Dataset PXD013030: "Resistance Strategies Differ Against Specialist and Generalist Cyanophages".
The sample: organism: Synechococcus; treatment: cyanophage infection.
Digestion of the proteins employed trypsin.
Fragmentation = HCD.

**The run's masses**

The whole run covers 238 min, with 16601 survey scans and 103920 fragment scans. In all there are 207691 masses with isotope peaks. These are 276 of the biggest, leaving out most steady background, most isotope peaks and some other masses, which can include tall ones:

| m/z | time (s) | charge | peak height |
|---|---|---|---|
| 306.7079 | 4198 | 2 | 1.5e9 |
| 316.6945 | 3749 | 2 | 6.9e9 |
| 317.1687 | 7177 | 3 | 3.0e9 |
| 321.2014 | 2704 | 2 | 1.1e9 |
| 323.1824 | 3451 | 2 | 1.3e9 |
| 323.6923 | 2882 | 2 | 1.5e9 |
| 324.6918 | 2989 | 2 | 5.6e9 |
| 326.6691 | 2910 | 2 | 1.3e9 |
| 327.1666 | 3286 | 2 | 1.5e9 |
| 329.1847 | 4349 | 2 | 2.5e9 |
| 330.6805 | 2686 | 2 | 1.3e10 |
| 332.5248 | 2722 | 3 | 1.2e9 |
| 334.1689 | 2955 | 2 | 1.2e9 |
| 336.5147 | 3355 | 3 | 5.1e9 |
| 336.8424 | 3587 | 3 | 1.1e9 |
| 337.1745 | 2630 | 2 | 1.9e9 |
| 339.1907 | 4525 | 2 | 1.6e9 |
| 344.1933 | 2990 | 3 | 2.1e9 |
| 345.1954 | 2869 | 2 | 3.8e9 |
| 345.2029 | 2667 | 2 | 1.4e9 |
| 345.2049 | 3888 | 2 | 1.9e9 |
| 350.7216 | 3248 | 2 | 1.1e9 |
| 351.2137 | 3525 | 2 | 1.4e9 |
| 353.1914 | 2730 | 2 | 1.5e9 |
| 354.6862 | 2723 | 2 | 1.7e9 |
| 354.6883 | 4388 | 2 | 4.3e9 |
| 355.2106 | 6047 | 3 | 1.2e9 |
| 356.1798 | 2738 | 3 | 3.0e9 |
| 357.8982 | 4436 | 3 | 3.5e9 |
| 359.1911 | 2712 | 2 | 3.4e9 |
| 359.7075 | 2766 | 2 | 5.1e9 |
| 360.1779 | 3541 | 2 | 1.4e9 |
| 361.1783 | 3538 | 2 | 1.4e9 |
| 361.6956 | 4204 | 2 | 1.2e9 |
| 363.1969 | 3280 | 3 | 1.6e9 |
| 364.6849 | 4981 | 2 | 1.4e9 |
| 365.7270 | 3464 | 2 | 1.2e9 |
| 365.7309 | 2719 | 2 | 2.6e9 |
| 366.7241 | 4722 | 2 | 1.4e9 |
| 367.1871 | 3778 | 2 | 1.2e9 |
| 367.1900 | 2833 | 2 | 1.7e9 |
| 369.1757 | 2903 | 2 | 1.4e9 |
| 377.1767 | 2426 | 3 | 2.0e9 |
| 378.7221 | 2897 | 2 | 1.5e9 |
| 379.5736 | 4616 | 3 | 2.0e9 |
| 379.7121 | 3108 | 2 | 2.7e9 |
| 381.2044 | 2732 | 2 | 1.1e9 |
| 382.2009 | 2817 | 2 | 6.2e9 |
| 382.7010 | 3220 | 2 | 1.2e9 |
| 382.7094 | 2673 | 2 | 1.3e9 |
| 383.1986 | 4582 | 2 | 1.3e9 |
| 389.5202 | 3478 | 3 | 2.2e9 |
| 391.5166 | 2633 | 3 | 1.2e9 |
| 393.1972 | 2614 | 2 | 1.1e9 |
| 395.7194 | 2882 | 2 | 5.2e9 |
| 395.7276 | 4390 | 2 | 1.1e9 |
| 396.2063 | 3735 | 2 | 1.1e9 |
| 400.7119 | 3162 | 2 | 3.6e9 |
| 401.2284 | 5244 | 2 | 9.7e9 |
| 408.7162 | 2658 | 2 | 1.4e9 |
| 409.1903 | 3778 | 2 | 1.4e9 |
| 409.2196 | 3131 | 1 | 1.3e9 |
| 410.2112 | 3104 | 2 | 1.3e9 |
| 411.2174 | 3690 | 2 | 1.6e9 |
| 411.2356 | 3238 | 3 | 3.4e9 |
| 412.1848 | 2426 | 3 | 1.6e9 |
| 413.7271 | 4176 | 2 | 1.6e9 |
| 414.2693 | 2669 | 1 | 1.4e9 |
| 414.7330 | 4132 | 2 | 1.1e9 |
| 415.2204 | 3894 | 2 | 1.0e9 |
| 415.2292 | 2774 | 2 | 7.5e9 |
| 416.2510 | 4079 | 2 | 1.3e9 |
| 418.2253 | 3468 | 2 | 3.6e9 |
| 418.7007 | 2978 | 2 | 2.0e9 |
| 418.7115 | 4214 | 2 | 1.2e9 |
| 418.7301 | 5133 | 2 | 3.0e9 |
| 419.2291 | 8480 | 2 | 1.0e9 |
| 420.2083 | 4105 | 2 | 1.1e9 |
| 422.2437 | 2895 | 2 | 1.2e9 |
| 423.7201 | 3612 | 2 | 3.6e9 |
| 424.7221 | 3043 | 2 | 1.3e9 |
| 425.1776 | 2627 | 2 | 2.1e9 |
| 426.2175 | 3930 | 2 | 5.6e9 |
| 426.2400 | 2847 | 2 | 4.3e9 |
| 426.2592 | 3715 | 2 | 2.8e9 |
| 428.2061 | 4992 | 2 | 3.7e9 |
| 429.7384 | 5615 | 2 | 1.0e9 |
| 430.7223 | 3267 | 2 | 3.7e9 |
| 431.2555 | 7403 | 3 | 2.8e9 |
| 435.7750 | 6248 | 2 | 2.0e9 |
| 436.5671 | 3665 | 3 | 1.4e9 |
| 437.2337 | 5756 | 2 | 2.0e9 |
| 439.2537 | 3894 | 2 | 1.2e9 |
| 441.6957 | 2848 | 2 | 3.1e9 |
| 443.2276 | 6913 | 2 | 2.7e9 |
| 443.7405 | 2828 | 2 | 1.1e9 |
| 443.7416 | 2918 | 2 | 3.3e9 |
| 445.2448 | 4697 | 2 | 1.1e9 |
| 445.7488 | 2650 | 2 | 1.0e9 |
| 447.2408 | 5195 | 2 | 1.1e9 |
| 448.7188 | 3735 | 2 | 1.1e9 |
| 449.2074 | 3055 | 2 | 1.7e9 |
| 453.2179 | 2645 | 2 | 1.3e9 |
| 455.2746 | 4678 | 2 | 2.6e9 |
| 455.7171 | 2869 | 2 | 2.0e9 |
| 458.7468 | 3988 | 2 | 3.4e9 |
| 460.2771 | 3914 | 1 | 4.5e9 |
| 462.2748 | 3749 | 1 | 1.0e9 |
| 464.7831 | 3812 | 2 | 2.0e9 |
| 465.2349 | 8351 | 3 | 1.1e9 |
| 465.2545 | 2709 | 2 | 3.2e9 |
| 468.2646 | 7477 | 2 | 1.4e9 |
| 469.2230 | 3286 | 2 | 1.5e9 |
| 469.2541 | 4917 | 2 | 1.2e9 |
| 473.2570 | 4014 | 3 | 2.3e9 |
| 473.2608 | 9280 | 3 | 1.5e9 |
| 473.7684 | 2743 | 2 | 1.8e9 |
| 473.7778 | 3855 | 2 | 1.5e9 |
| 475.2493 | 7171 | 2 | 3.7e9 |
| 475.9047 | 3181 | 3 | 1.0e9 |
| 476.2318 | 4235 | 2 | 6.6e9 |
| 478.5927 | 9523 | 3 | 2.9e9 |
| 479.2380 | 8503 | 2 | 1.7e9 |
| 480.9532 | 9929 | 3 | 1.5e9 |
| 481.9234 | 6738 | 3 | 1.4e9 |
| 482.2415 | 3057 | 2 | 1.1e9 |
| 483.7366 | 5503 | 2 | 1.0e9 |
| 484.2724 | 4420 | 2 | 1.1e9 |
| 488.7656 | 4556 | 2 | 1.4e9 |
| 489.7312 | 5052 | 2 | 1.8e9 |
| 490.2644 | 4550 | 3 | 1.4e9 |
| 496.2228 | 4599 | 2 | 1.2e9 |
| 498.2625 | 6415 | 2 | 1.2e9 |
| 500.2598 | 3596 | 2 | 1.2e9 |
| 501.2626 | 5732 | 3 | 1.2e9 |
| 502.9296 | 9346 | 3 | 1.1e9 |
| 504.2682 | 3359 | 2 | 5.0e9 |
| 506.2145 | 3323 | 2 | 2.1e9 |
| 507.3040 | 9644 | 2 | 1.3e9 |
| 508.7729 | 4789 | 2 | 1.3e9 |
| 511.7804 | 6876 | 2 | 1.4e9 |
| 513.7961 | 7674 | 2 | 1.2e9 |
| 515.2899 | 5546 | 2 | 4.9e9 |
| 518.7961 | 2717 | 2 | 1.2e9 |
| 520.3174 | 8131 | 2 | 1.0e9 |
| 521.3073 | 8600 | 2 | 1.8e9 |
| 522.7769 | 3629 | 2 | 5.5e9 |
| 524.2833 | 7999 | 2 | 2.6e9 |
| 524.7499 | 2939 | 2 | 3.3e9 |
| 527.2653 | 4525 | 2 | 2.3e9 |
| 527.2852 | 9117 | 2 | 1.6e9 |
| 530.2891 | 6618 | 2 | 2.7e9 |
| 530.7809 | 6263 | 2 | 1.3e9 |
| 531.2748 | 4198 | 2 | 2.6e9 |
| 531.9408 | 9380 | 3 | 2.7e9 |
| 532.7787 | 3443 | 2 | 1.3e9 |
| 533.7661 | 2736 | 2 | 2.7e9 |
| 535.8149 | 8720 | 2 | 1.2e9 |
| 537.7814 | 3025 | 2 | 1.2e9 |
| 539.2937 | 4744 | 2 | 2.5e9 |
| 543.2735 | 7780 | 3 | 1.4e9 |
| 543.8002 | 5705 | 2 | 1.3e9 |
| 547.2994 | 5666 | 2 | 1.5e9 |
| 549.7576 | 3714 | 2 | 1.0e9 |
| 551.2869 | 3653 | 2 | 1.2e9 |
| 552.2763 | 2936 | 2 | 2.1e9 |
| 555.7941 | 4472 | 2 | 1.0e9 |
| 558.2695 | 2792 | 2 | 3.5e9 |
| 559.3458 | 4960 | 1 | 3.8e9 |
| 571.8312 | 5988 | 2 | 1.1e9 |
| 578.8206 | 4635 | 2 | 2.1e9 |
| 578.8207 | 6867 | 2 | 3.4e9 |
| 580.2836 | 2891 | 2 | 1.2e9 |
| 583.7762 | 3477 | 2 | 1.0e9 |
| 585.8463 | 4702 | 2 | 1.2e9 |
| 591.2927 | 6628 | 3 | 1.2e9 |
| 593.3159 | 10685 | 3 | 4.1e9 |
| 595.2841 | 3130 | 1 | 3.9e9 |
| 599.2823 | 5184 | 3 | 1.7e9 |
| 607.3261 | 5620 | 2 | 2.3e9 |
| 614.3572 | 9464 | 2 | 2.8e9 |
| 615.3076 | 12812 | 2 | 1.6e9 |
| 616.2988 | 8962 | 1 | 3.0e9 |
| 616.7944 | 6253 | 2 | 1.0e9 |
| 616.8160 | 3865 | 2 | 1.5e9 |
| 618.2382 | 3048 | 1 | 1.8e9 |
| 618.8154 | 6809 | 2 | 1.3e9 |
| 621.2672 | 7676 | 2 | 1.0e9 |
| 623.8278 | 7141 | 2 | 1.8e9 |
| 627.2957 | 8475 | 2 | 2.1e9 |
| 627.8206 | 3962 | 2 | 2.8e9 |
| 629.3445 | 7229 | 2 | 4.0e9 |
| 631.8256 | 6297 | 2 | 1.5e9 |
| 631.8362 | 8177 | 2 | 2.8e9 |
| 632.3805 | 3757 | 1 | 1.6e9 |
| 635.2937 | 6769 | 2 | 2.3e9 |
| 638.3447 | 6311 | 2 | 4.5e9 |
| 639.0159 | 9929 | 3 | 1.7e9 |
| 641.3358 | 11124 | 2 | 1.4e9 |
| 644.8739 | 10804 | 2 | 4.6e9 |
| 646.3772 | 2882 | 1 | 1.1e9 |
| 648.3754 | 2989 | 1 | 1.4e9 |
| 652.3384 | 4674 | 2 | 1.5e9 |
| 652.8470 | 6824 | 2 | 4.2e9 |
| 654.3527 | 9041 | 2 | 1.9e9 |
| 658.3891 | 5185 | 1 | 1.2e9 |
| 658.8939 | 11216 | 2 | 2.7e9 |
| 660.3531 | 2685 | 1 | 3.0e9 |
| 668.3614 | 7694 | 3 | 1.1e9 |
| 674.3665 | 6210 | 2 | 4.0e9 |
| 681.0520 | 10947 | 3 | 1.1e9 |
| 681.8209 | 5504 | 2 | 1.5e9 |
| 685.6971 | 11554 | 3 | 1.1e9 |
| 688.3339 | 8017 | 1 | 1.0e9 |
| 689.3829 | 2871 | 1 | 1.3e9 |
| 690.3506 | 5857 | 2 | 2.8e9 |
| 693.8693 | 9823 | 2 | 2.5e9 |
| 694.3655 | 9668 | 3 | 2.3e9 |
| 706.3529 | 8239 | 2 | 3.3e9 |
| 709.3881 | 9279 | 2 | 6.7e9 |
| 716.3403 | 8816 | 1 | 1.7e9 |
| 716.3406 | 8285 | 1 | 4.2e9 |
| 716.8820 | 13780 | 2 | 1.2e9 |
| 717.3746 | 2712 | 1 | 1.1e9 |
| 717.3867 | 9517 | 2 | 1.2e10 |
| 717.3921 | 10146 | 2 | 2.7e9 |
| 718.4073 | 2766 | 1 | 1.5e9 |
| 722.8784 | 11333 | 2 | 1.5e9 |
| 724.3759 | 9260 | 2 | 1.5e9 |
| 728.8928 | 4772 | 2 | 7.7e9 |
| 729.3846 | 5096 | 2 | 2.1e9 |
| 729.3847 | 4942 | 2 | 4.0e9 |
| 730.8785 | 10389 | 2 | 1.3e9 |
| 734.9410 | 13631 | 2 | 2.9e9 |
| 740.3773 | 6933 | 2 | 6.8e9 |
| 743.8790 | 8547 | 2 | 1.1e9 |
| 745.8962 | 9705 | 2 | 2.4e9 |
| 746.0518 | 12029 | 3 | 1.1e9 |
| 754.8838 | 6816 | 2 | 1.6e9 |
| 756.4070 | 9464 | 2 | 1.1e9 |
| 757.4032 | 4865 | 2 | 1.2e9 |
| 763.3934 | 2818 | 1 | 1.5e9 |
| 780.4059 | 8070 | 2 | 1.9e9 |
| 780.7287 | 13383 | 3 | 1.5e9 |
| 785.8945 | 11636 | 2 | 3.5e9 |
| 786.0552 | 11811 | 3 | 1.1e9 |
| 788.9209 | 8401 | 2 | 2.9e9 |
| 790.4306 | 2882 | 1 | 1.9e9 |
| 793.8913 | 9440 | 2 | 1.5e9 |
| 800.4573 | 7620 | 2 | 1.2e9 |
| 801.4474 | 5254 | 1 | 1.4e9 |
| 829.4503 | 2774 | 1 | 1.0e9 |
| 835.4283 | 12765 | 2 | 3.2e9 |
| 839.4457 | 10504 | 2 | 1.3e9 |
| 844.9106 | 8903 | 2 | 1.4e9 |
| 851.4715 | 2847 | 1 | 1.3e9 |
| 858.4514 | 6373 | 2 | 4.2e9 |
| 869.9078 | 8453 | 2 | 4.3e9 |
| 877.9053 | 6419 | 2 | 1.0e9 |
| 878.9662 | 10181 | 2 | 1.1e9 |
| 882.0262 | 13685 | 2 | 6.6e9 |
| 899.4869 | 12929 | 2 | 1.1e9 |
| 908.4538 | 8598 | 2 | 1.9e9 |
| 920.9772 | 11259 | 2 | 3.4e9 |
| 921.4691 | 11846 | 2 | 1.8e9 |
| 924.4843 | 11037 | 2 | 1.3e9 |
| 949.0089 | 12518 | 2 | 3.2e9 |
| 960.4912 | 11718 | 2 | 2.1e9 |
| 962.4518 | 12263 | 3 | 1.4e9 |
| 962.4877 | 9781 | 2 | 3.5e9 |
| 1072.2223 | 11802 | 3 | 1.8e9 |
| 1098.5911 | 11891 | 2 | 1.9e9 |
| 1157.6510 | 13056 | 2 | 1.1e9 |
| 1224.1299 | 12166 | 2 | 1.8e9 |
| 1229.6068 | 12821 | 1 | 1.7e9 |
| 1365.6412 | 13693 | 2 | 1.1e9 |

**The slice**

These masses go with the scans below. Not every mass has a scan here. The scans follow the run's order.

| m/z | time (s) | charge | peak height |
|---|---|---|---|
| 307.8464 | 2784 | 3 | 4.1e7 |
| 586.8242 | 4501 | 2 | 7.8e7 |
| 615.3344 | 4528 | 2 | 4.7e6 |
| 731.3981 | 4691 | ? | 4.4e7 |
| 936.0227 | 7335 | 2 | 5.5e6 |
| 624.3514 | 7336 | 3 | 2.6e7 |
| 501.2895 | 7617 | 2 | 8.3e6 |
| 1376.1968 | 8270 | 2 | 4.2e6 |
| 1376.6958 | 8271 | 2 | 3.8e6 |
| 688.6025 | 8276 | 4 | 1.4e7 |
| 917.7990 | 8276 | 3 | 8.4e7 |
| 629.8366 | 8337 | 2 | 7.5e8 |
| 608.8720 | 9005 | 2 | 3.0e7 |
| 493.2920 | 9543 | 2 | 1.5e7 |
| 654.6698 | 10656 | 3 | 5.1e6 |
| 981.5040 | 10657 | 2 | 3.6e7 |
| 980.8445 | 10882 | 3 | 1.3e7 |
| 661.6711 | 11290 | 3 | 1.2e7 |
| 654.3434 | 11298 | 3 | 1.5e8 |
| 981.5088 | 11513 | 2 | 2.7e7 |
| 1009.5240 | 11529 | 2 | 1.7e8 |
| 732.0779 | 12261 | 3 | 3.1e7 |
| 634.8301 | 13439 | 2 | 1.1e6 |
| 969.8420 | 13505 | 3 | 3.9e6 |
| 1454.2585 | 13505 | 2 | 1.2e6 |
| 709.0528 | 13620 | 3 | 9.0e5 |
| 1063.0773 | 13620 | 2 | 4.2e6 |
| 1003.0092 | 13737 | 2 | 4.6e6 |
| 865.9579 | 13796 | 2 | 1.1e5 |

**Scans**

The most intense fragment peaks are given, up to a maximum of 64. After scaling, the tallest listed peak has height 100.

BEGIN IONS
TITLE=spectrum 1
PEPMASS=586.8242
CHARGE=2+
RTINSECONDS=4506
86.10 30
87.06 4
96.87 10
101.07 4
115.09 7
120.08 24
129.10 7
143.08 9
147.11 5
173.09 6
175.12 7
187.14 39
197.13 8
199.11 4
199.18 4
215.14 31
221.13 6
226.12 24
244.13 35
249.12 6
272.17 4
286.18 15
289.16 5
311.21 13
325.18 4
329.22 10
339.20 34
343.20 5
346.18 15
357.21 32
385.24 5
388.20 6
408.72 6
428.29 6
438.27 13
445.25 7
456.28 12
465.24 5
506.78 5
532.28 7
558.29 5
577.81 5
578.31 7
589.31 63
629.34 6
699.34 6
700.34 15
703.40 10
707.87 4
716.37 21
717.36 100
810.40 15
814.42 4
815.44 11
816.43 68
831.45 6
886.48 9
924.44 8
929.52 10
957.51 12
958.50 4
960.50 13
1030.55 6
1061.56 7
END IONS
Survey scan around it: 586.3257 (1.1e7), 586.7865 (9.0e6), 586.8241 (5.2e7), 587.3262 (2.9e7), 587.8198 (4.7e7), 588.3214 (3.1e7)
Putative peptide: AATLVQGSVGGGR (0.99)
Peak identities: 86.10 L/I immonium; 101.07 Q immonium; 115.09 a2; 143.08 b2; 173.09 AT internal; 175.12 y1; 187.14 TL-CO internal; 197.13 TL-H2O internal; 215.14 TL internal; 226.12 b3-H2O; 244.13 b3; 286.18 ATL internal; 289.16 y3; 329.22 a4; 339.20 b4-H2O; 346.18 y4; 357.21 b4; 385.24 ATLV internal; 408.72 y9++; 428.29 a5; 438.27 b5-H2O; 445.25 y5; 456.28 b5; 506.78 y11-H2O++; 532.28 y6; 578.31 precursor-NH3++; 589.31 y7; 700.34 y8-NH3; 717.36 y8; 816.43 y9; 929.52 y10

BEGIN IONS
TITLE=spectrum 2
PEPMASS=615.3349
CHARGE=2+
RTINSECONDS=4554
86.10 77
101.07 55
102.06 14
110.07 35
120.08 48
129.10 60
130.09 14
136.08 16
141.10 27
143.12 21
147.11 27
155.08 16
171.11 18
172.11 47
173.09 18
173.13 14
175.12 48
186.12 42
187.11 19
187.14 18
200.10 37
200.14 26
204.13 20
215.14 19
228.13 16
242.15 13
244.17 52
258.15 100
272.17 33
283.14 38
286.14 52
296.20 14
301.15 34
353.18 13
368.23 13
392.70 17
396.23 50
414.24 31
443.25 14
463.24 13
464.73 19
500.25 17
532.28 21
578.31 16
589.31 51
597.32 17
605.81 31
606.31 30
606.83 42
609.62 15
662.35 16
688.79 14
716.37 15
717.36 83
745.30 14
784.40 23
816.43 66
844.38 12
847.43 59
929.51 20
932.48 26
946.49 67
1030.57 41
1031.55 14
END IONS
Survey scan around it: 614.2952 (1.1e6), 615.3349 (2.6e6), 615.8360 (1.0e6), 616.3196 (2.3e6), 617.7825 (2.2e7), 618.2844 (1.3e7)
Against scan 1, the neutral mass is about 57.02 Da heavier. Recurring here: scan 1's y1, y6, y7, y8, y9 and y10. Moved by the same mass: scan 1's b2 to 200.10, b3 to 301.15, b4 to 414.24.
Putative peptide: [Carbamidomethyl]-AATLVQGSVGGGR (0.70)
Peak identities: 86.10 L/I immonium; 101.07 a1; 172.11 a2; 175.12 y1; 200.10 b2; 283.14 b3-H2O; 301.15 b3; 396.23 b4-H2O; 414.24 b4; 532.28 y6; 589.31 y7; 717.36 y8; 816.43 y9; 929.51 y10; 1030.57 y11

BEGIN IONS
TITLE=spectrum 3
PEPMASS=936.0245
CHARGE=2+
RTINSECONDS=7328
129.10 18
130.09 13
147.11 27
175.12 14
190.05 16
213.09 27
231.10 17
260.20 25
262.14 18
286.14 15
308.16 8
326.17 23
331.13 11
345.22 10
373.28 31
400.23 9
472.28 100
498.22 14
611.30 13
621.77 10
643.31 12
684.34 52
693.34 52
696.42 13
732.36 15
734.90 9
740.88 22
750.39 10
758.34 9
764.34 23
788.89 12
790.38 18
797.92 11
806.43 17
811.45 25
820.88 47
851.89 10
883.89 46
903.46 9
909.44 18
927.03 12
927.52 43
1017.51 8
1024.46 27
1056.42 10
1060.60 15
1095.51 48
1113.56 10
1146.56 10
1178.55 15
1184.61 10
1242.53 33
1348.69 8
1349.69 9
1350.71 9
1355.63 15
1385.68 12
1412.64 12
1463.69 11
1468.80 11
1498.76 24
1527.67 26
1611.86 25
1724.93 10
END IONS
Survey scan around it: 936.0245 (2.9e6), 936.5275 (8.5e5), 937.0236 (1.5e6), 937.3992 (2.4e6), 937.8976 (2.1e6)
Putative peptide: RLQQGIDNSTANSILIK (0.99)
Peak identities: 129.10 y1-H2O; 130.09 y1-NH3; 147.11 y1; 260.20 y2; 286.14 GID internal; 373.28 y3; 684.34 b13-H2O++; 693.34 b13++; 696.42 b6; 740.88 b14-H2O++; 797.92 b15-NH3++; 806.43 b15++; 811.45 b7; 927.52 precursor-NH3++; 1060.60 y10; 1113.56 b10; 1184.61 b11; 1385.68 b13; 1498.76 b14; 1611.86 b15; 1724.93 b16

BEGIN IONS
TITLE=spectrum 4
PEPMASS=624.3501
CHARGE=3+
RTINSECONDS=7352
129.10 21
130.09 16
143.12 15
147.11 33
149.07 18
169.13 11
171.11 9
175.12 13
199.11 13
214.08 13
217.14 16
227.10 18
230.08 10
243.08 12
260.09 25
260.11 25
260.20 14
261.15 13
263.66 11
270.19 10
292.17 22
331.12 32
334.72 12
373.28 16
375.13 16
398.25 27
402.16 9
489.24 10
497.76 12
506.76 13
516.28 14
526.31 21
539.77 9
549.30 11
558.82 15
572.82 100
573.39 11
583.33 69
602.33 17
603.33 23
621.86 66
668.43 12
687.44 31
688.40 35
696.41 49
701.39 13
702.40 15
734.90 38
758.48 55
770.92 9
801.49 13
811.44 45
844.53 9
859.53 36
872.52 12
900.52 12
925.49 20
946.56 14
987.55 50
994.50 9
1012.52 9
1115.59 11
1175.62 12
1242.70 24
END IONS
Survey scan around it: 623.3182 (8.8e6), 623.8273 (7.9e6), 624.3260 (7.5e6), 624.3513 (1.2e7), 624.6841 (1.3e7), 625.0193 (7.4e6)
Same neutral mass as scan 3, at another charge and at about the same time. Recurring here: scan 3's b6, b7, y1, y2 and y3.
Putative peptide: RLQQGIDNSTANSILIK (0.99)
Peak identities: 129.10 y1-H2O; 130.09 y1-NH3; 143.12 GI-CO internal; 147.11 y1; 171.11 GI internal; 230.08 DN internal; 260.20 y2; 263.66 b4++; 270.19 b2; 292.17 b5++; 373.28 y3; 398.25 b3; 497.76 b9-H2O++; 506.76 b9++; 526.31 b4; 583.33 b5; 687.44 y6; 696.41 b6; 758.48 y7; 811.44 b7; 859.53 y8; 925.49 b8; 946.56 y9; 994.50 b9-H2O; 1012.52 b9; 1175.62 y11

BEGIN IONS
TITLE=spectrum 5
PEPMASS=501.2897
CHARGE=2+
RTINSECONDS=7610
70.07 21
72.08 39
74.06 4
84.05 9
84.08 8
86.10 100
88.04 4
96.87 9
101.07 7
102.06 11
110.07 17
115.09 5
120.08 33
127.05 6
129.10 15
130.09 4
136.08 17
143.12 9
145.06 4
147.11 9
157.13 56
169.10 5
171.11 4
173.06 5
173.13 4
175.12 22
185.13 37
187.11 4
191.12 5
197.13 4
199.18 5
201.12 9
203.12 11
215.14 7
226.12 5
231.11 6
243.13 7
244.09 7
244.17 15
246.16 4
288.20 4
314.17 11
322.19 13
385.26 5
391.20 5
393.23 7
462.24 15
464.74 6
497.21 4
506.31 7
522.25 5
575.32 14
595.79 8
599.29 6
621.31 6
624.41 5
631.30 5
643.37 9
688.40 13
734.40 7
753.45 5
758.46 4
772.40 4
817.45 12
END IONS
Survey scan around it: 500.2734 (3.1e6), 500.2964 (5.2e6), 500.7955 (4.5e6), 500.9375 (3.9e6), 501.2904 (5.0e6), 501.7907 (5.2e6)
Putative peptide: ALELLAM[Oxidation]PK (0.99)
Peak identities: 70.07 P immonium; 84.05 E-H2O immonium; 84.08 K-NH3 immonium; 86.10 L/I immonium; 102.06 E immonium; 129.10 y1-H2O; 130.09 y1-NH3; 147.11 y1; 157.13 a2; 185.13 b2; 215.14 LE-CO internal; 243.13 LE internal; 244.17 y2; 314.17 b3; 391.20 y3; 462.24 y4; 575.32 y5; 624.41 y6-CH4SO; 688.40 y6; 753.45 y7-CH4SO; 817.45 y7

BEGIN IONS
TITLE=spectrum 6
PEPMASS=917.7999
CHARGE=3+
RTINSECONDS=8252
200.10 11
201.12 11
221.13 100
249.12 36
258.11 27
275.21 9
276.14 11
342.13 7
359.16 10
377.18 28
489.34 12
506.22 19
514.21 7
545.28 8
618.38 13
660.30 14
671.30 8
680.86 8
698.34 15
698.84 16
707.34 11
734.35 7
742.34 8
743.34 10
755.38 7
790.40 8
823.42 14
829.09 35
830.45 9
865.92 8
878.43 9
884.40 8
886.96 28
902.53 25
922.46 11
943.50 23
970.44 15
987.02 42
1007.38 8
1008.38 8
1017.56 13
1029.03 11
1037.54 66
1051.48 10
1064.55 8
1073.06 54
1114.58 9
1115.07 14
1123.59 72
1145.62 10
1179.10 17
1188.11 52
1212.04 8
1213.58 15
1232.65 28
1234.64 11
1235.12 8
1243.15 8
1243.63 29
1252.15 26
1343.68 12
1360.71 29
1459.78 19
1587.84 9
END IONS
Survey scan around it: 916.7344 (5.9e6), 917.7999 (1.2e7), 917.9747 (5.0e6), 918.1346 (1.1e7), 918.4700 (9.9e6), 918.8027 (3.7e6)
Putative peptide: TFQETATSLNAQVQSQDGQVETLKK (0.99)
Peak identities: 200.10 AQ internal; 201.12 SL internal; 221.13 a2; 249.12 b2; 258.11 QE internal; 275.21 y2; 276.14 FQ internal; 359.16 QET internal; 377.18 b3; 489.34 y4; 506.22 b4; 618.38 y5; 660.30 b6-H2O; 680.86 y12++; 886.96 y16++; 902.53 y8; 943.50 y17++; 987.02 y18++; 1017.56 y9; 1029.03 y19-NH3++; 1037.54 y19++; 1064.55 y20-NH3++; 1073.06 y20++; 1114.58 y21-H2O++; 1115.07 y21-NH3++; 1123.59 y21++; 1145.62 y10; 1179.10 y22-H2O++; 1188.11 y22++; 1232.65 y11; 1243.63 y23-NH3++; 1252.15 y23++; 1343.68 y12-NH3; 1360.71 y12; 1459.78 y13; 1587.84 y14

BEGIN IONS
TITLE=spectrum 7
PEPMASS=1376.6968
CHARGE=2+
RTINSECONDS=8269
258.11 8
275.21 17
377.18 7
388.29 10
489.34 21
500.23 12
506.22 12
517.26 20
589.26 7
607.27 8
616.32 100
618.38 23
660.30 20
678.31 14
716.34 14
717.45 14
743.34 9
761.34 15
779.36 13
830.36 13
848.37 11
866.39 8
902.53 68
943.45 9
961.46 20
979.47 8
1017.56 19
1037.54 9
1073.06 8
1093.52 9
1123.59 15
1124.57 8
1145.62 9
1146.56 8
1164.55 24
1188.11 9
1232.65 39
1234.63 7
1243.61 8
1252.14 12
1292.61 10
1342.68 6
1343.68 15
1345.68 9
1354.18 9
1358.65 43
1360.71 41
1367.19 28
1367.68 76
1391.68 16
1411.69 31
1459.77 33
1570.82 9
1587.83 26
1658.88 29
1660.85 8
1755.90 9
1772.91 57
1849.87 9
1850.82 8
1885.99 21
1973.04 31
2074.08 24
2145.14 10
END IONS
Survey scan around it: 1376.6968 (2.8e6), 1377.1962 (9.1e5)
Putative peptide: TFQETATSLNAQVQSQDGQVETLKK selected as M+1 (0.99)
Peak identities: 258.11 QE internal; 275.21 y2; 377.18 b3; 388.29 y3; 489.34 y4; 506.22 b4; 589.26 b5-H2O; 607.27 b5; 618.38 y5; 660.30 b6-H2O; 678.31 b6; 717.45 y6; 761.34 b7-H2O; 779.36 b7; 848.37 b8-H2O; 866.39 b8; 902.53 y8; 961.46 b9-H2O; 979.47 b9; 1017.56 y9; 1037.54 y19++; 1073.06 y20++; 1093.52 b10; 1123.59 y21++; 1145.62 y10; 1164.55 b11; 1188.11 y22++; 1232.65 y11; 1243.61 y23-NH3++; 1252.14 y23++; 1292.61 b12; 1342.68 y12-H2O; 1343.68 y12-NH3; 1360.71 y12; 1367.19 precursor-H2O++; 1367.68 precursor-NH3++; 1391.68 b13; 1459.77 y13; 1570.82 y14-NH3; 1587.83 y14; 1658.88 y15; 1755.90 y16-NH3; 1772.91 y16; 1849.87 b17; 1885.99 y17; 1973.04 y18; 2074.08 y19

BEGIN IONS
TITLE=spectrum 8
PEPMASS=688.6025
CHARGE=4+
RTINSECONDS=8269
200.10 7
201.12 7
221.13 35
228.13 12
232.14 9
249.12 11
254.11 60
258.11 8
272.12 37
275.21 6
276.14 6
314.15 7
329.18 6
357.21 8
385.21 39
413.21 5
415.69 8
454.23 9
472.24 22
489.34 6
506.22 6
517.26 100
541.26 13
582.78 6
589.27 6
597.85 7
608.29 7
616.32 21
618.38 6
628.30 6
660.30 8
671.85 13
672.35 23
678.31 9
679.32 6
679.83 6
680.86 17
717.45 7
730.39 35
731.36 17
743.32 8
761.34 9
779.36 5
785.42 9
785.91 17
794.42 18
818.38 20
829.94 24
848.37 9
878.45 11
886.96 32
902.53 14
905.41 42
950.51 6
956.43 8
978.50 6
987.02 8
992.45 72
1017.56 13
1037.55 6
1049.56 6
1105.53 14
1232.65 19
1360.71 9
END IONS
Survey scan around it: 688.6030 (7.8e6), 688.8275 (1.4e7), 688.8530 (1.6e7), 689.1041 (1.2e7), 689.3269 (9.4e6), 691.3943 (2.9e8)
Same neutral mass as scan 6, in a different charge state and at about the same time. Shared peaks include scan 6's y8, y9, y11, y12, y12++, y16++, y18++ and y19++.
Putative peptide: TFQETATSLNAQVQSQDGQVETLKK (0.99)
Peak identities: 221.13 a2; 249.12 b2; 275.21 y2; 314.15 NAQ internal; 413.21 NAQV internal; 489.34 y4; 506.22 b4; 589.27 b5-H2O; 618.38 y5; 660.30 b6-H2O; 671.85 y12-H2O++; 672.35 y12-NH3++; 678.31 b6; 680.86 y12++; 717.45 y6; 730.39 y13++; 779.36 b7; 785.42 y14-H2O++; 785.91 y14-NH3++; 794.42 y14++; 829.94 y15++; 848.37 b8-H2O; 878.45 y16-NH3++; 886.96 y16++; 902.53 y8; 978.50 y18-NH3++; 987.02 y18++; 1017.56 y9; 1037.55 y19++; 1232.65 y11; 1360.71 y12

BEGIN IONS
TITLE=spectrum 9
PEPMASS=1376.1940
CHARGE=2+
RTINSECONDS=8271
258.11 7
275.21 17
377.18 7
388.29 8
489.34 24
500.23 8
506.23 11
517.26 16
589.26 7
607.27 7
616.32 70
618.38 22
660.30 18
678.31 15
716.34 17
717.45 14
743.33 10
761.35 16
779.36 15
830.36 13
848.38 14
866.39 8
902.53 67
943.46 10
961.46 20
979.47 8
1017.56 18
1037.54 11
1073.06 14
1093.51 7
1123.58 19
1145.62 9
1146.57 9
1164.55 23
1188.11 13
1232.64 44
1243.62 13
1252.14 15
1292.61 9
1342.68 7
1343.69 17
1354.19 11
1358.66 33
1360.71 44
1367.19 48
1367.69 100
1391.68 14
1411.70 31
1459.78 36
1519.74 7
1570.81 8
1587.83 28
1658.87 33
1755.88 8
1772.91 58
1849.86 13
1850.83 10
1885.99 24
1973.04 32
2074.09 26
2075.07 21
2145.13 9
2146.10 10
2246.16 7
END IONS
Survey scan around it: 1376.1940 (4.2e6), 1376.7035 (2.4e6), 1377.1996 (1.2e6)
The same neutral mass as scan 6, in a different charge state and at about the same time. The peaks in common include that scan's y12, y13, y14, y19++, y20++, y21++, y22++ and y23++.
Putative peptide: TFQETATSLNAQVQSQDGQVETLKK (0.99)
Peak identities: 258.11 QE internal; 275.21 y2; 377.18 b3; 388.29 y3; 489.34 y4; 506.23 b4; 589.26 b5-H2O; 607.27 b5; 618.38 y5; 660.30 b6-H2O; 678.31 b6; 717.45 y6; 761.35 b7-H2O; 779.36 b7; 848.38 b8-H2O; 866.39 b8; 902.53 y8; 961.46 b9-H2O; 979.47 b9; 1017.56 y9; 1037.54 y19++; 1073.06 y20++; 1093.51 b10; 1123.58 y21++; 1145.62 y10; 1164.55 b11; 1188.11 y22++; 1232.64 y11; 1243.62 y23-NH3++; 1252.14 y23++; 1292.61 b12; 1342.68 y12-H2O; 1343.69 y12-NH3; 1360.71 y12; 1367.19 precursor-H2O++; 1367.69 precursor-NH3++; 1391.68 b13; 1459.78 y13; 1519.74 b14; 1570.81 y14-NH3; 1587.83 y14; 1658.87 y15; 1755.88 y16-NH3; 1772.91 y16; 1849.86 b17; 1885.99 y17; 1973.04 y18; 2074.09 y19; 2145.13 y20; 2246.16 y21

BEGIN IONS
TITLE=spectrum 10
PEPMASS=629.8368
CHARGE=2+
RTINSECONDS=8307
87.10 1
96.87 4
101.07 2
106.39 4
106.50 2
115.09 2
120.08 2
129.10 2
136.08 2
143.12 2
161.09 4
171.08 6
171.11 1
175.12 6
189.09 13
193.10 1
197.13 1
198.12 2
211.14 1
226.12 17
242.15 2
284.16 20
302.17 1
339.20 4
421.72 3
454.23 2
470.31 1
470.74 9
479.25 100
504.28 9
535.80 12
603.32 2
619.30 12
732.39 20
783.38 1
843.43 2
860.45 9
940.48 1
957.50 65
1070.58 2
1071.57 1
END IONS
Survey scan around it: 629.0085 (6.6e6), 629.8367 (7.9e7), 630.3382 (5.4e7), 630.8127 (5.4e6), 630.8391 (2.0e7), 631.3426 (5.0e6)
Putative peptide: TSLPQIDSLER (0.99)
Peak identities: 101.07 Q immonium; 161.09 a2; 171.08 b2-H2O; 175.12 y1; 189.09 b2; 198.12 PQ-CO internal; 211.14 LP internal; 226.12 PQ internal; 242.15 QI internal; 284.16 b3-H2O; 302.17 b3; 339.20 LPQ internal; 421.72 y7-H2O++; 454.23 PQID internal; 470.74 y8-NH3++; 479.25 y8++; 504.28 y4; 535.80 y9++; 619.30 y5; 732.39 y6; 843.43 y7-NH3; 860.45 y7; 940.48 y8-NH3; 957.50 y8; 1070.58 y9

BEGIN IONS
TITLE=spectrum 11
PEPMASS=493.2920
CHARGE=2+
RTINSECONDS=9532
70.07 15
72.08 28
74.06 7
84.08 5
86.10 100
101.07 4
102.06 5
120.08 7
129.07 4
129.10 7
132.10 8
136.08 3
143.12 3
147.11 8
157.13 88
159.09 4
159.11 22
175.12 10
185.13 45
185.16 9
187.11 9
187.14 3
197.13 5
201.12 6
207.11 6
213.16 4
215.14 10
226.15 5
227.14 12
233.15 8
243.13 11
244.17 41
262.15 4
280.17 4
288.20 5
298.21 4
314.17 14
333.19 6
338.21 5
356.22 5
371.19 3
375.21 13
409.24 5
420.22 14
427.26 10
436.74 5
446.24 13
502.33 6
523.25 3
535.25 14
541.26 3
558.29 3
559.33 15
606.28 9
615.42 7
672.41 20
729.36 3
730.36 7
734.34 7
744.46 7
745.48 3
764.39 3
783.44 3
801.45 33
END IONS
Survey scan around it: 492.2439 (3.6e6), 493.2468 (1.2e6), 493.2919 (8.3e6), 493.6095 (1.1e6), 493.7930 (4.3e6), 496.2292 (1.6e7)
Against scan 5, this peptide measures about 16.00 Da lighter. Recurring here: that scan's b2, b3, y1 and y2. Moved by the same mass: that scan's y3 to 375.21, y4 to 446.24, y5 to 559.33, y6 to 672.41, y7 to 801.45.
Putative peptide: ALELLAMPK (0.99)
Peak identities: 70.07 P immonium; 84.08 K-NH3 immonium; 86.10 L/I immonium; 102.06 E immonium; 129.10 y1-H2O; 147.11 y1; 157.13 a2; 185.13 b2; 215.14 LE-CO internal; 226.15 y2-H2O; 227.14 y2-NH3; 243.13 LE internal; 244.17 y2; 280.17 y5++; 298.21 LLA internal; 314.17 b3; 338.21 LEL-H2O internal; 356.22 LEL internal; 375.21 y3; 409.24 b4-H2O; 427.26 b4; 446.24 y4; 559.33 y5; 672.41 y6; 783.44 y7-H2O; 801.45 y7

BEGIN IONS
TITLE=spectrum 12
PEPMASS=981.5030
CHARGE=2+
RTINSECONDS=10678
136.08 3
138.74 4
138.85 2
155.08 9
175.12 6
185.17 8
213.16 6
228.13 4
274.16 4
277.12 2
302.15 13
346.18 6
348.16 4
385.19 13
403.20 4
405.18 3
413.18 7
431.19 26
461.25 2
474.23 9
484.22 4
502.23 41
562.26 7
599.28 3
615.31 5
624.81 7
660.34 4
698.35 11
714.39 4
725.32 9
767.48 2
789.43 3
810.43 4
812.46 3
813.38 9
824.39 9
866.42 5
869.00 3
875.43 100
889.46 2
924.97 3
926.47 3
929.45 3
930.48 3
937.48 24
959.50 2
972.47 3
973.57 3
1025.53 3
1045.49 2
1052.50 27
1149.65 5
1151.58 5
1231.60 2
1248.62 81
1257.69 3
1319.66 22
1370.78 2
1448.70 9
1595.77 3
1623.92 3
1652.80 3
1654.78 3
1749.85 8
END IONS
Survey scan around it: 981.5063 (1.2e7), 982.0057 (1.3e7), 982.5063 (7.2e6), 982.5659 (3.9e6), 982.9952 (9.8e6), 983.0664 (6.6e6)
Putative peptide: LVPGFEAPVN[Deamidated]LVYSEGNR (0.99)
Peak identities: 136.08 Y immonium; 155.08 PG internal; 175.12 y1; 185.17 a2; 213.16 b2; 277.12 FE internal; 302.15 PGF internal; 346.18 y3; 348.16 FEA internal; 405.18 GFEA internal; 431.19 PGFE internal; 502.23 PGFEA internal; 562.26 y5; 599.28 PGFEAP internal; 624.81 y11++; 660.34 y12++; 714.39 b7; 725.32 y6; 824.39 y7; 866.42 y16-H2O++; 875.43 y16++; 937.48 y8; 1025.53 b10; 1052.50 y9; 1151.58 y10; 1231.60 y11-NH3; 1248.62 y11; 1319.66 y12; 1448.70 y13; 1595.77 y14; 1652.80 y15; 1749.85 y16

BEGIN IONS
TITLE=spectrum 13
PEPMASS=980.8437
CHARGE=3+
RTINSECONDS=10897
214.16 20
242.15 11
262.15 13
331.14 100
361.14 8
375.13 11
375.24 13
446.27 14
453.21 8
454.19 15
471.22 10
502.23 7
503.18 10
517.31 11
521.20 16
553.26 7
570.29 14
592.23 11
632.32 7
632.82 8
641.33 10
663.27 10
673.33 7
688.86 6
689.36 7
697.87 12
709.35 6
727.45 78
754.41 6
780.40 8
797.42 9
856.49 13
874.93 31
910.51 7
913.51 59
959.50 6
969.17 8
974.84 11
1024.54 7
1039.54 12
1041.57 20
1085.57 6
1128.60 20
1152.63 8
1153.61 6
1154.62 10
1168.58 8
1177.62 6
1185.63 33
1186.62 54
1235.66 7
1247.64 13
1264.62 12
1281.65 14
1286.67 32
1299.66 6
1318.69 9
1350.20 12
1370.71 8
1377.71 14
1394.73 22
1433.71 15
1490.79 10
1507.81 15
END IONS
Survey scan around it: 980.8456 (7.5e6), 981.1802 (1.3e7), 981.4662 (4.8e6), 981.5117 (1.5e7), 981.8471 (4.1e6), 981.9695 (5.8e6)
Putative peptide: QINDVPDRETLLLM[Oxidation]TGSQGEPLAALSR (0.99)
Peak identities: 214.16 a2; 242.15 b2; 262.15 y2; 375.24 y3; 446.27 y4; 453.21 b4-H2O; 454.19 b4-NH3; 471.22 b4; 502.23 DRET internal; 517.31 y5; 553.26 b5-NH3; 570.29 b5; 632.32 b11-H2O++; 632.82 b11-NH3++; 641.33 b11++; 688.86 b12-H2O++; 689.36 b12-NH3++; 697.87 b12++; 727.45 y7; 754.41 b13++; 856.49 y8; 913.51 y9; 974.84 precursor-H2O+++; 1024.54 y10-NH3; 1041.57 y10; 1128.60 y11; 1177.62 y22-NH3++; 1185.63 y12; 1235.66 y23++; 1264.62 b11-NH3; 1281.65 b11; 1286.67 y13; 1350.20 y25++; 1377.71 b12-NH3; 1394.73 b12; 1433.71 y14; 1490.79 b13-NH3; 1507.81 b13

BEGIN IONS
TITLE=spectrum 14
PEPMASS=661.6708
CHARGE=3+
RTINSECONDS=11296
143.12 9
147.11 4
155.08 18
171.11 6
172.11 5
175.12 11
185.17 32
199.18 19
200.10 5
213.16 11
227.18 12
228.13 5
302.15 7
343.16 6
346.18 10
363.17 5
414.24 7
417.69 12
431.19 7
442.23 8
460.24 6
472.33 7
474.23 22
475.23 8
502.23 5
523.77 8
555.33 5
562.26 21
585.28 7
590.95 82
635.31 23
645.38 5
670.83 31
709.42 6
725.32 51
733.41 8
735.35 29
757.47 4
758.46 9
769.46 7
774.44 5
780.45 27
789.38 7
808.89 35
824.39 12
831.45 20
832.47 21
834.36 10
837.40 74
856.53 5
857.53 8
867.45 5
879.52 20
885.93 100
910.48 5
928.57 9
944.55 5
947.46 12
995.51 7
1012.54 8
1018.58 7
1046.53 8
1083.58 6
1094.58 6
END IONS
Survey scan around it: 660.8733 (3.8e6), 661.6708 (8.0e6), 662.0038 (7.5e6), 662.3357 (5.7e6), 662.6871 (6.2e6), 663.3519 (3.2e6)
Putative peptide: unknown

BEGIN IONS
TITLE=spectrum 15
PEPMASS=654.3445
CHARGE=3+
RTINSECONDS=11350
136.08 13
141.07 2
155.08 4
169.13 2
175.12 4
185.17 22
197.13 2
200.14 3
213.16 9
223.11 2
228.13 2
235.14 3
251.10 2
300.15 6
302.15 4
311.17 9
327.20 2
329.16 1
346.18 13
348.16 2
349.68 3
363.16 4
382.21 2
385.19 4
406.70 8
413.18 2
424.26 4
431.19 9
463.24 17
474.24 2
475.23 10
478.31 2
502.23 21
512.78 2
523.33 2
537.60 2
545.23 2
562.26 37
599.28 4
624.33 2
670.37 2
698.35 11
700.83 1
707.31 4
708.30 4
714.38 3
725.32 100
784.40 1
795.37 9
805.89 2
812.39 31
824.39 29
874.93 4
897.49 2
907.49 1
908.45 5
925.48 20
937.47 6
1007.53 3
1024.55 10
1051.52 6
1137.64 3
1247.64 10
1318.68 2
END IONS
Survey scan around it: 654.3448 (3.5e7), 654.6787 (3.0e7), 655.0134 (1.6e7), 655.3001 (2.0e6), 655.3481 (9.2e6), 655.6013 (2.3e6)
Relative to scan 12, this peptide measures about 0.98 Da lighter. The peaks in common include scan 12's b2, b7, y1, y3, y5, y6, y7 and y8. Moved by the same mass, divided by the ion's charge: that scan's b10 to 1024.55, y9 to 1051.52, y11 to 1247.64, y11++ to 624.33, y12 to 1318.68.
Putative peptide: LVPGFEAPVNLVYSEGNR (0.99)
Peak identities: 136.08 Y immonium; 155.08 PG internal; 169.13 VP-CO internal; 175.12 y1; 185.17 a2; 197.13 VP internal; 200.14 NL-CO internal; 213.16 b2; 223.11 YS-CO internal; 228.13 NL internal; 251.10 YS internal; 302.15 PGF internal; 311.17 PVN internal; 327.20 VNL internal; 329.16 y3-NH3; 346.18 y3; 348.16 FEA internal; 363.16 y6++; 382.21 APVN internal; 424.26 PVNL internal; 431.19 PGFE internal; 475.23 y4; 502.23 PGFEA internal; 523.33 PVNLV internal; 545.23 y5-NH3; 562.26 y5; 599.28 PGFEAP internal; 624.33 y11++; 707.31 y6-H2O; 708.30 y6-NH3; 714.38 b7; 725.32 y6; 824.39 y7; 874.93 y16++; 937.47 y8; 1007.53 b10-NH3; 1024.55 b10; 1051.52 y9; 1137.64 b11; 1247.64 y11; 1318.68 y12

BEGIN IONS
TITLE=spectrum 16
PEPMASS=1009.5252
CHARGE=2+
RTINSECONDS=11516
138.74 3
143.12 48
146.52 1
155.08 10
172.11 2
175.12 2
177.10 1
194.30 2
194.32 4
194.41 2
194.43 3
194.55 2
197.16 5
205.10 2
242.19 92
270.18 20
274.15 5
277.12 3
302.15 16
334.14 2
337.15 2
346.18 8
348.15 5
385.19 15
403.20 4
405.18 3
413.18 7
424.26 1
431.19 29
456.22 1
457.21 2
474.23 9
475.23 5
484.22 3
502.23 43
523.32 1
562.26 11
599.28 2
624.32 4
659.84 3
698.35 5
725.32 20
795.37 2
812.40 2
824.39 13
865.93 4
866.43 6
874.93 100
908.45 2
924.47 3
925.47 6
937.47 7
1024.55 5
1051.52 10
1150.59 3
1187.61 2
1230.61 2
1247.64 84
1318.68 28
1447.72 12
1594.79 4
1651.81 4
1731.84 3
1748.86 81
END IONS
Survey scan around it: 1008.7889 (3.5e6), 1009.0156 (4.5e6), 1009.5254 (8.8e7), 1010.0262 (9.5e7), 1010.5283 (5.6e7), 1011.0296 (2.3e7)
Against scan 15, this peptide measures about 57.02 Da heavier. The peaks in common include scan 15's y6, y7, y8, y9, y11, y11++, y12 and y16++. Moved by the same mass: scan 15's b2 to 270.18.
Putative peptide: [Carbamidomethyl]-LVPGFEAPVNLVYSEGNR (0.85)
Peak identities: 143.12 a1; 155.08 PG internal; 175.12 y1; 177.10 GF-CO internal; 205.10 GF internal; 242.19 a2; 270.18 b2; 277.12 FE internal; 302.15 PGF internal; 334.14 GFE internal; 346.18 y3; 348.15 FEA internal; 405.18 GFEA internal; 424.26 b4; 431.19 PGFE internal; 475.23 y4; 502.23 PGFEA internal; 523.32 PVNLV internal; 562.26 y5; 599.28 PGFEAP internal; 624.32 y11++; 659.84 y12++; 725.32 y6; 824.39 y7; 865.93 y16-H2O++; 866.43 y16-NH3++; 874.93 y16++; 924.47 y17++; 937.47 y8; 1051.52 y9; 1150.59 y10; 1230.61 y11-NH3; 1247.64 y11; 1318.68 y12; 1447.72 y13; 1594.79 y14; 1651.81 y15; 1731.84 y16-NH3; 1748.86 y16

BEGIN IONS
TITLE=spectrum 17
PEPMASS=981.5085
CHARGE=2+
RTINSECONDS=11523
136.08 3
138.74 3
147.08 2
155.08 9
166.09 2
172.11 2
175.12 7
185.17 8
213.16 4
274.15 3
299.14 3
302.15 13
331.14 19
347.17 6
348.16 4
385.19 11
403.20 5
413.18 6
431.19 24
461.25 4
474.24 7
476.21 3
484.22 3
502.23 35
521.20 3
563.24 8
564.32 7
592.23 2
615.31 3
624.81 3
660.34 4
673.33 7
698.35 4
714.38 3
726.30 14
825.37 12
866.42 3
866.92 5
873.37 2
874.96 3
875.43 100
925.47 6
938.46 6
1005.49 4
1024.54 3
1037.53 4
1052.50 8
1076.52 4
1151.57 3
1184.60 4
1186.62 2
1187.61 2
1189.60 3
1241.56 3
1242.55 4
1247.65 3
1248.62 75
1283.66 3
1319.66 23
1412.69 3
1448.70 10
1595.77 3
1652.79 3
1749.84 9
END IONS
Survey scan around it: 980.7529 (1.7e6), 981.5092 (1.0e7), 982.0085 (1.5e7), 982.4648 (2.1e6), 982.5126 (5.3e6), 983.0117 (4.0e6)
Same precursor as scan 12, but 14 min later. A modification may sit on another residue here, which would move the fragments between the two sites. The peaks in common include that scan's y11++, y12, y12++, y13, y14, y15, y16 and y16++.
Putative peptide: LVPGFEAPVNLVYSEGN[Deamidated]R (0.95)
Peak identities: 136.08 Y immonium; 155.08 PG internal; 175.12 y1; 185.17 a2; 213.16 b2; 302.15 PGF internal; 347.17 y3; 348.16 FEA internal; 431.19 PGFE internal; 476.21 y4; 502.23 PGFEA internal; 563.24 y5; 624.81 y11++; 660.34 y12++; 714.38 b7; 726.30 y6; 825.37 y7; 866.42 y16-H2O++; 866.92 y16-NH3++; 875.43 y16++; 938.46 y8; 1024.54 b10; 1052.50 y9; 1151.57 y10; 1248.62 y11; 1319.66 y12; 1448.70 y13; 1595.77 y14; 1652.79 y15; 1749.84 y16

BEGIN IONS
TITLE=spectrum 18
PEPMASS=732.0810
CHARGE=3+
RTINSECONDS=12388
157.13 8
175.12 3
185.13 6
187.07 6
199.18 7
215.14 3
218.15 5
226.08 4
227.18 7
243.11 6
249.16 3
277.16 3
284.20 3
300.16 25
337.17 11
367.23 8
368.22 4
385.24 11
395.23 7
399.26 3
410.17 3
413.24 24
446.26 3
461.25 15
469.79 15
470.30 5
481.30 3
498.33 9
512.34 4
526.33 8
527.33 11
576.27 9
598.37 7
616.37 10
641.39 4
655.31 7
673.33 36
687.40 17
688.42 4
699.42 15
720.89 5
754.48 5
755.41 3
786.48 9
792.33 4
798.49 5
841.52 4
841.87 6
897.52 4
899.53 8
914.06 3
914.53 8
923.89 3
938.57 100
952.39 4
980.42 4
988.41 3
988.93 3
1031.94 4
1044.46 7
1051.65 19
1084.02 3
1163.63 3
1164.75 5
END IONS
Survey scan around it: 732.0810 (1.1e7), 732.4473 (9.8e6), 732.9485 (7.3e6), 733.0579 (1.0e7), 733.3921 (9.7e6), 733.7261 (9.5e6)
Putative peptide: ILATLLEPDAGSVQVAGIDALK (0.90)
Peak identities: 199.18 a2; 227.18 b2; 399.26 b4; 446.26 y4; 512.34 b5; 616.37 y6; 687.40 y7; 720.89 y15++; 754.48 b7; 786.48 y8; 914.53 y9; 1163.63 b12-H2O
Probably co-isolated: EGLILPPLSVIGAGK [z=2] - 187.07 b2; 300.16 b3; 413.24 b4; 526.33 b5; 938.57 y10; 1051.65 y11

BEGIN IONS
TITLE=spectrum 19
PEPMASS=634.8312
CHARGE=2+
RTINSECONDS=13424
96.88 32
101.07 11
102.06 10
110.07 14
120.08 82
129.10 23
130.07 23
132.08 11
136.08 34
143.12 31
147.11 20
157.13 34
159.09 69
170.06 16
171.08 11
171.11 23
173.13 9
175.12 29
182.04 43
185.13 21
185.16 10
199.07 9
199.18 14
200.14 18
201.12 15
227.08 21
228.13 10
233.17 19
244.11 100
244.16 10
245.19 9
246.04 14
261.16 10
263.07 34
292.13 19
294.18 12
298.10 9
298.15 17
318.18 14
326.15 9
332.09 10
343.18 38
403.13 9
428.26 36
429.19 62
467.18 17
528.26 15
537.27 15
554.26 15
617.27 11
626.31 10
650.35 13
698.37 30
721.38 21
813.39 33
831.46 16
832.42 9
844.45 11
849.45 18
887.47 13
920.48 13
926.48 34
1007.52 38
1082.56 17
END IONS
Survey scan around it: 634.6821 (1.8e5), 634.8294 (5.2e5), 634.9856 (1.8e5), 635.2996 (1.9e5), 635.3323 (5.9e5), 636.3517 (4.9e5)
Putative peptide: WGVLDGLVHC[Carbamidomethyl]L (0.90)
Peak identities: 110.07 H immonium; 159.09 W immonium; 244.11 b2; 292.13 y2; 343.18 b3; 429.19 y3; 528.26 y4; 626.31 precursor-NH3++; 698.37 y6; 813.39 y7; 926.48 y8; 1082.56 y10

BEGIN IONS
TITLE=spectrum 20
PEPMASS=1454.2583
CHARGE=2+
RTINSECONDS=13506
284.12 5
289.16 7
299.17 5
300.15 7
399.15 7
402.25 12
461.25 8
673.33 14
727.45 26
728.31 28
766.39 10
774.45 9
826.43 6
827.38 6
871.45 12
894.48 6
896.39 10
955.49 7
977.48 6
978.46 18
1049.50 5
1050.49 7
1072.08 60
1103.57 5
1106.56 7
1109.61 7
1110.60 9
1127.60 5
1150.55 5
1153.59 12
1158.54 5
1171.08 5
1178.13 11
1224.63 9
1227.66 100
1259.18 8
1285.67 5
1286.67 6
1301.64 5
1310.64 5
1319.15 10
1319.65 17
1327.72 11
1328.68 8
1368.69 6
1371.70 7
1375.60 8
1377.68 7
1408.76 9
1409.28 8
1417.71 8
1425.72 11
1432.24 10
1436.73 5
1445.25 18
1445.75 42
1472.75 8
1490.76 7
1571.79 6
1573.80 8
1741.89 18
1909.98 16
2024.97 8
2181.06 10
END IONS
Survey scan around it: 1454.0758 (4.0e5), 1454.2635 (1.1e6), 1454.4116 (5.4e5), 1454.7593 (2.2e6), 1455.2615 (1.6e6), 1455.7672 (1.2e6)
Putative peptide: [Gln->pyro-Glu]-QINDVPDRETLLLMTGSQGEPLAALSR (0.90)
Peak identities: 284.12 GEP internal; 727.45 y7; 1050.49 b9; 1072.08 y20++; 1110.60 y11-H2O; 1178.13 y22++; 1227.66 y23++; 1286.67 y13; 1377.68 b12; 1417.71 y14; 1445.25 precursor-H2O++; 1445.75 precursor-NH3++; 1490.76 b13; 2181.06 b20

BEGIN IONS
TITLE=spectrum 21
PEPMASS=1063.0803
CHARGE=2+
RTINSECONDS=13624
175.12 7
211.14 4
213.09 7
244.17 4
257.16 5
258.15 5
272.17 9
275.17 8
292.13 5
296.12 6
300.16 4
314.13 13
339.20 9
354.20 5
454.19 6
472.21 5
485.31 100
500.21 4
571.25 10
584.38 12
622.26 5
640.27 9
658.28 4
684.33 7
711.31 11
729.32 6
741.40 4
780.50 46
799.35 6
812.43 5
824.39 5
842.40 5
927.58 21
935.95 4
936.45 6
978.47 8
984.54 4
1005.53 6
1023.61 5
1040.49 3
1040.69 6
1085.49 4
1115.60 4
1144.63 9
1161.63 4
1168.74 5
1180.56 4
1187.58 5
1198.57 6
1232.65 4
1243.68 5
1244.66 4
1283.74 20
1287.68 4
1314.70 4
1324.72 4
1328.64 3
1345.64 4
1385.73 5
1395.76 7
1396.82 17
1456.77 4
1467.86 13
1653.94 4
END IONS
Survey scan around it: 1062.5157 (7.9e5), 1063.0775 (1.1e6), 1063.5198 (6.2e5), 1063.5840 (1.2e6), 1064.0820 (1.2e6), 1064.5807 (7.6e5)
Putative peptide: SAPDTWAIDQLFPVVPIQK (0.90)
Peak identities: 211.14 PI internal; 213.09 PD internal; 257.16 y2-H2O; 258.15 y2-NH3; 275.17 y2; 296.12 PDT-H2O internal; 314.13 PDT internal; 339.20 PIQ internal; 454.19 b5-H2O; 472.21 b5; 485.31 y4; 500.21 PDTW internal; 571.25 PDTWA internal; 584.38 y5; 640.27 b6-H2O; 658.28 b6; 684.33 PDTWAI internal; 711.31 b7-H2O; 729.32 b7; 780.50 y7; 824.39 b8-H2O; 842.40 b8; 927.58 y8; 1023.61 y9-NH3; 1085.49 b10; 1180.56 b11-H2O; 1198.57 b11; 1283.74 y11; 1345.64 b12; 1396.82 y12; 1467.86 y13; 1653.94 y14

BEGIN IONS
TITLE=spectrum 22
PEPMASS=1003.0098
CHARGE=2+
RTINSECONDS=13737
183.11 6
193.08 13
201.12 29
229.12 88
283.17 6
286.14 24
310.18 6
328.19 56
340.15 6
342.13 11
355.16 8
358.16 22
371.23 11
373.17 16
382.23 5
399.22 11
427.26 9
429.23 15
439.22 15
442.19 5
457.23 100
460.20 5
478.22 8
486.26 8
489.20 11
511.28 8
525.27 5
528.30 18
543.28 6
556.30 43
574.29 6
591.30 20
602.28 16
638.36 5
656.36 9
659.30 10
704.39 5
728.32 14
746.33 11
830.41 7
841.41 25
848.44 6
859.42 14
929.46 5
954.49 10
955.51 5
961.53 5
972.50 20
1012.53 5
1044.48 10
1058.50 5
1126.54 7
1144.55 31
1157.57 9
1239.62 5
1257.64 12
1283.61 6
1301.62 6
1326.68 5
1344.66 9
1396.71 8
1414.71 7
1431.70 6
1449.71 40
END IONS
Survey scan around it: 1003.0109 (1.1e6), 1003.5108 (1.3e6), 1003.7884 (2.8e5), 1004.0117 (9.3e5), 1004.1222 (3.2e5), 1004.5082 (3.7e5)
Putative peptide: VEVEVPEDFLGSIIGDLSS (0.99)
Peak identities: 193.08 y2; 201.12 a2; 229.12 b2; 286.14 IGD internal; 310.18 b3-H2O; 328.19 b3; 340.15 EVE-H2O internal; 342.13 PED internal; 358.16 EVE internal; 371.23 LGSI internal; 373.17 GDLS internal; 399.22 IIGD internal; 429.23 a4; 439.22 b4-H2O; 457.23 b4; 460.20 y5-H2O; 478.22 y5; 489.20 PEDF internal; 528.30 a5; 556.30 b5; 591.30 y6; 602.28 PEDFL internal; 659.30 PEDFLG internal; 848.44 y9; 961.53 y10; 1157.57 b10; 1283.61 b12-H2O; 1301.62 b12; 1396.71 b13-H2O; 1414.71 b13; 1431.70 y14-H2O; 1449.71 y14

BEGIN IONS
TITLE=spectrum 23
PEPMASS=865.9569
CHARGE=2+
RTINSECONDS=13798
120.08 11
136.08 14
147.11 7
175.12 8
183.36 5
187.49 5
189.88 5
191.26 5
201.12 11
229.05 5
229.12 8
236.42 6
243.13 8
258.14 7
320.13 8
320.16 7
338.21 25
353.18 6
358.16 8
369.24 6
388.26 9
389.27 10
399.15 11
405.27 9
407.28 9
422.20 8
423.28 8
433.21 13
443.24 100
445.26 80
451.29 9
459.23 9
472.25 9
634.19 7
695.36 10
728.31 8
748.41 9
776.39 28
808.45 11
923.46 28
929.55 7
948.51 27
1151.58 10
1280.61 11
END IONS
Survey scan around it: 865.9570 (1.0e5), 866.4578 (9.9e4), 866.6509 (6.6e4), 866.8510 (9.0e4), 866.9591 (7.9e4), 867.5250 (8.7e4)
Putative peptide: [Gln->pyro-Glu]-QILLEDLFSDWLQK (0.99)
Peak identities: 120.08 F immonium; 147.11 y1; 258.14 y2-NH3; 338.21 b3; 358.16 LED internal; 388.26 y3; 451.29 b4; 695.36 b6; 776.39 y6; 808.45 b7; 923.46 y7; 1151.58 y9; 1280.61 y10

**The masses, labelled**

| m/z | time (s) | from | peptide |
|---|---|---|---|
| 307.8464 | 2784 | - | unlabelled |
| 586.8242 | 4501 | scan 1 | AATLVQGSVGGGR |
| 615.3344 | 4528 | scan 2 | [Carbamidomethyl]-AATLVQGSVGGGR (uncertain) |
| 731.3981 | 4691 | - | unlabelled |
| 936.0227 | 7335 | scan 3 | RLQQGIDNSTANSILIK |
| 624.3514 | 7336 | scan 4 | RLQQGIDNSTANSILIK |
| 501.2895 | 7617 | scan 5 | ALELLAM[Oxidation]PK |
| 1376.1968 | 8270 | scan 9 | TFQETATSLNAQVQSQDGQVETLKK |
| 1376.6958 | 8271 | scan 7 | TFQETATSLNAQVQSQDGQVETLKK selected as M+1 |
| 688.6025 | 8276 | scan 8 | TFQETATSLNAQVQSQDGQVETLKK |
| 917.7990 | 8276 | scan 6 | TFQETATSLNAQVQSQDGQVETLKK |
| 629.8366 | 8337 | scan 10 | TSLPQIDSLER |
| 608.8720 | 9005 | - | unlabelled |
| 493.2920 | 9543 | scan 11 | ALELLAMPK |
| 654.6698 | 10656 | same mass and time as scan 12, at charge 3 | LVPGFEAPVN[Deamidated]LVYSEGNR |
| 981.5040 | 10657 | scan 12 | LVPGFEAPVN[Deamidated]LVYSEGNR |
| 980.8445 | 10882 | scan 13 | QINDVPDRETLLLM[Oxidation]TGSQGEPLAALSR |
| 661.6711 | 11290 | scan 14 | unlabelled |
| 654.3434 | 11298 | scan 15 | LVPGFEAPVNLVYSEGNR |
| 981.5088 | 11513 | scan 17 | LVPGFEAPVNLVYSEGN[Deamidated]R |
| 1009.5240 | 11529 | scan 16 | [Carbamidomethyl]-LVPGFEAPVNLVYSEGNR |
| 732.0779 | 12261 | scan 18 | ILATLLEPDAGSVQVAGIDALK |
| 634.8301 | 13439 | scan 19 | WGVLDGLVHC[Carbamidomethyl]L |
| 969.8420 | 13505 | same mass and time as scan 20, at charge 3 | [Gln->pyro-Glu]-QINDVPDRETLLLMTGSQGEPLAALSR |
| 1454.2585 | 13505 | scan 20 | [Gln->pyro-Glu]-QINDVPDRETLLLMTGSQGEPLAALSR |
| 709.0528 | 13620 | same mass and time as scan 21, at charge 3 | SAPDTWAIDQLFPVVPIQK |
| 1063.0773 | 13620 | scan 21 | SAPDTWAIDQLFPVVPIQK |
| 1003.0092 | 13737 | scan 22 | VEVEVPEDFLGSIIGDLSS |
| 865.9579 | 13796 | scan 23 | [Gln->pyro-Glu]-QILLEDLFSDWLQK |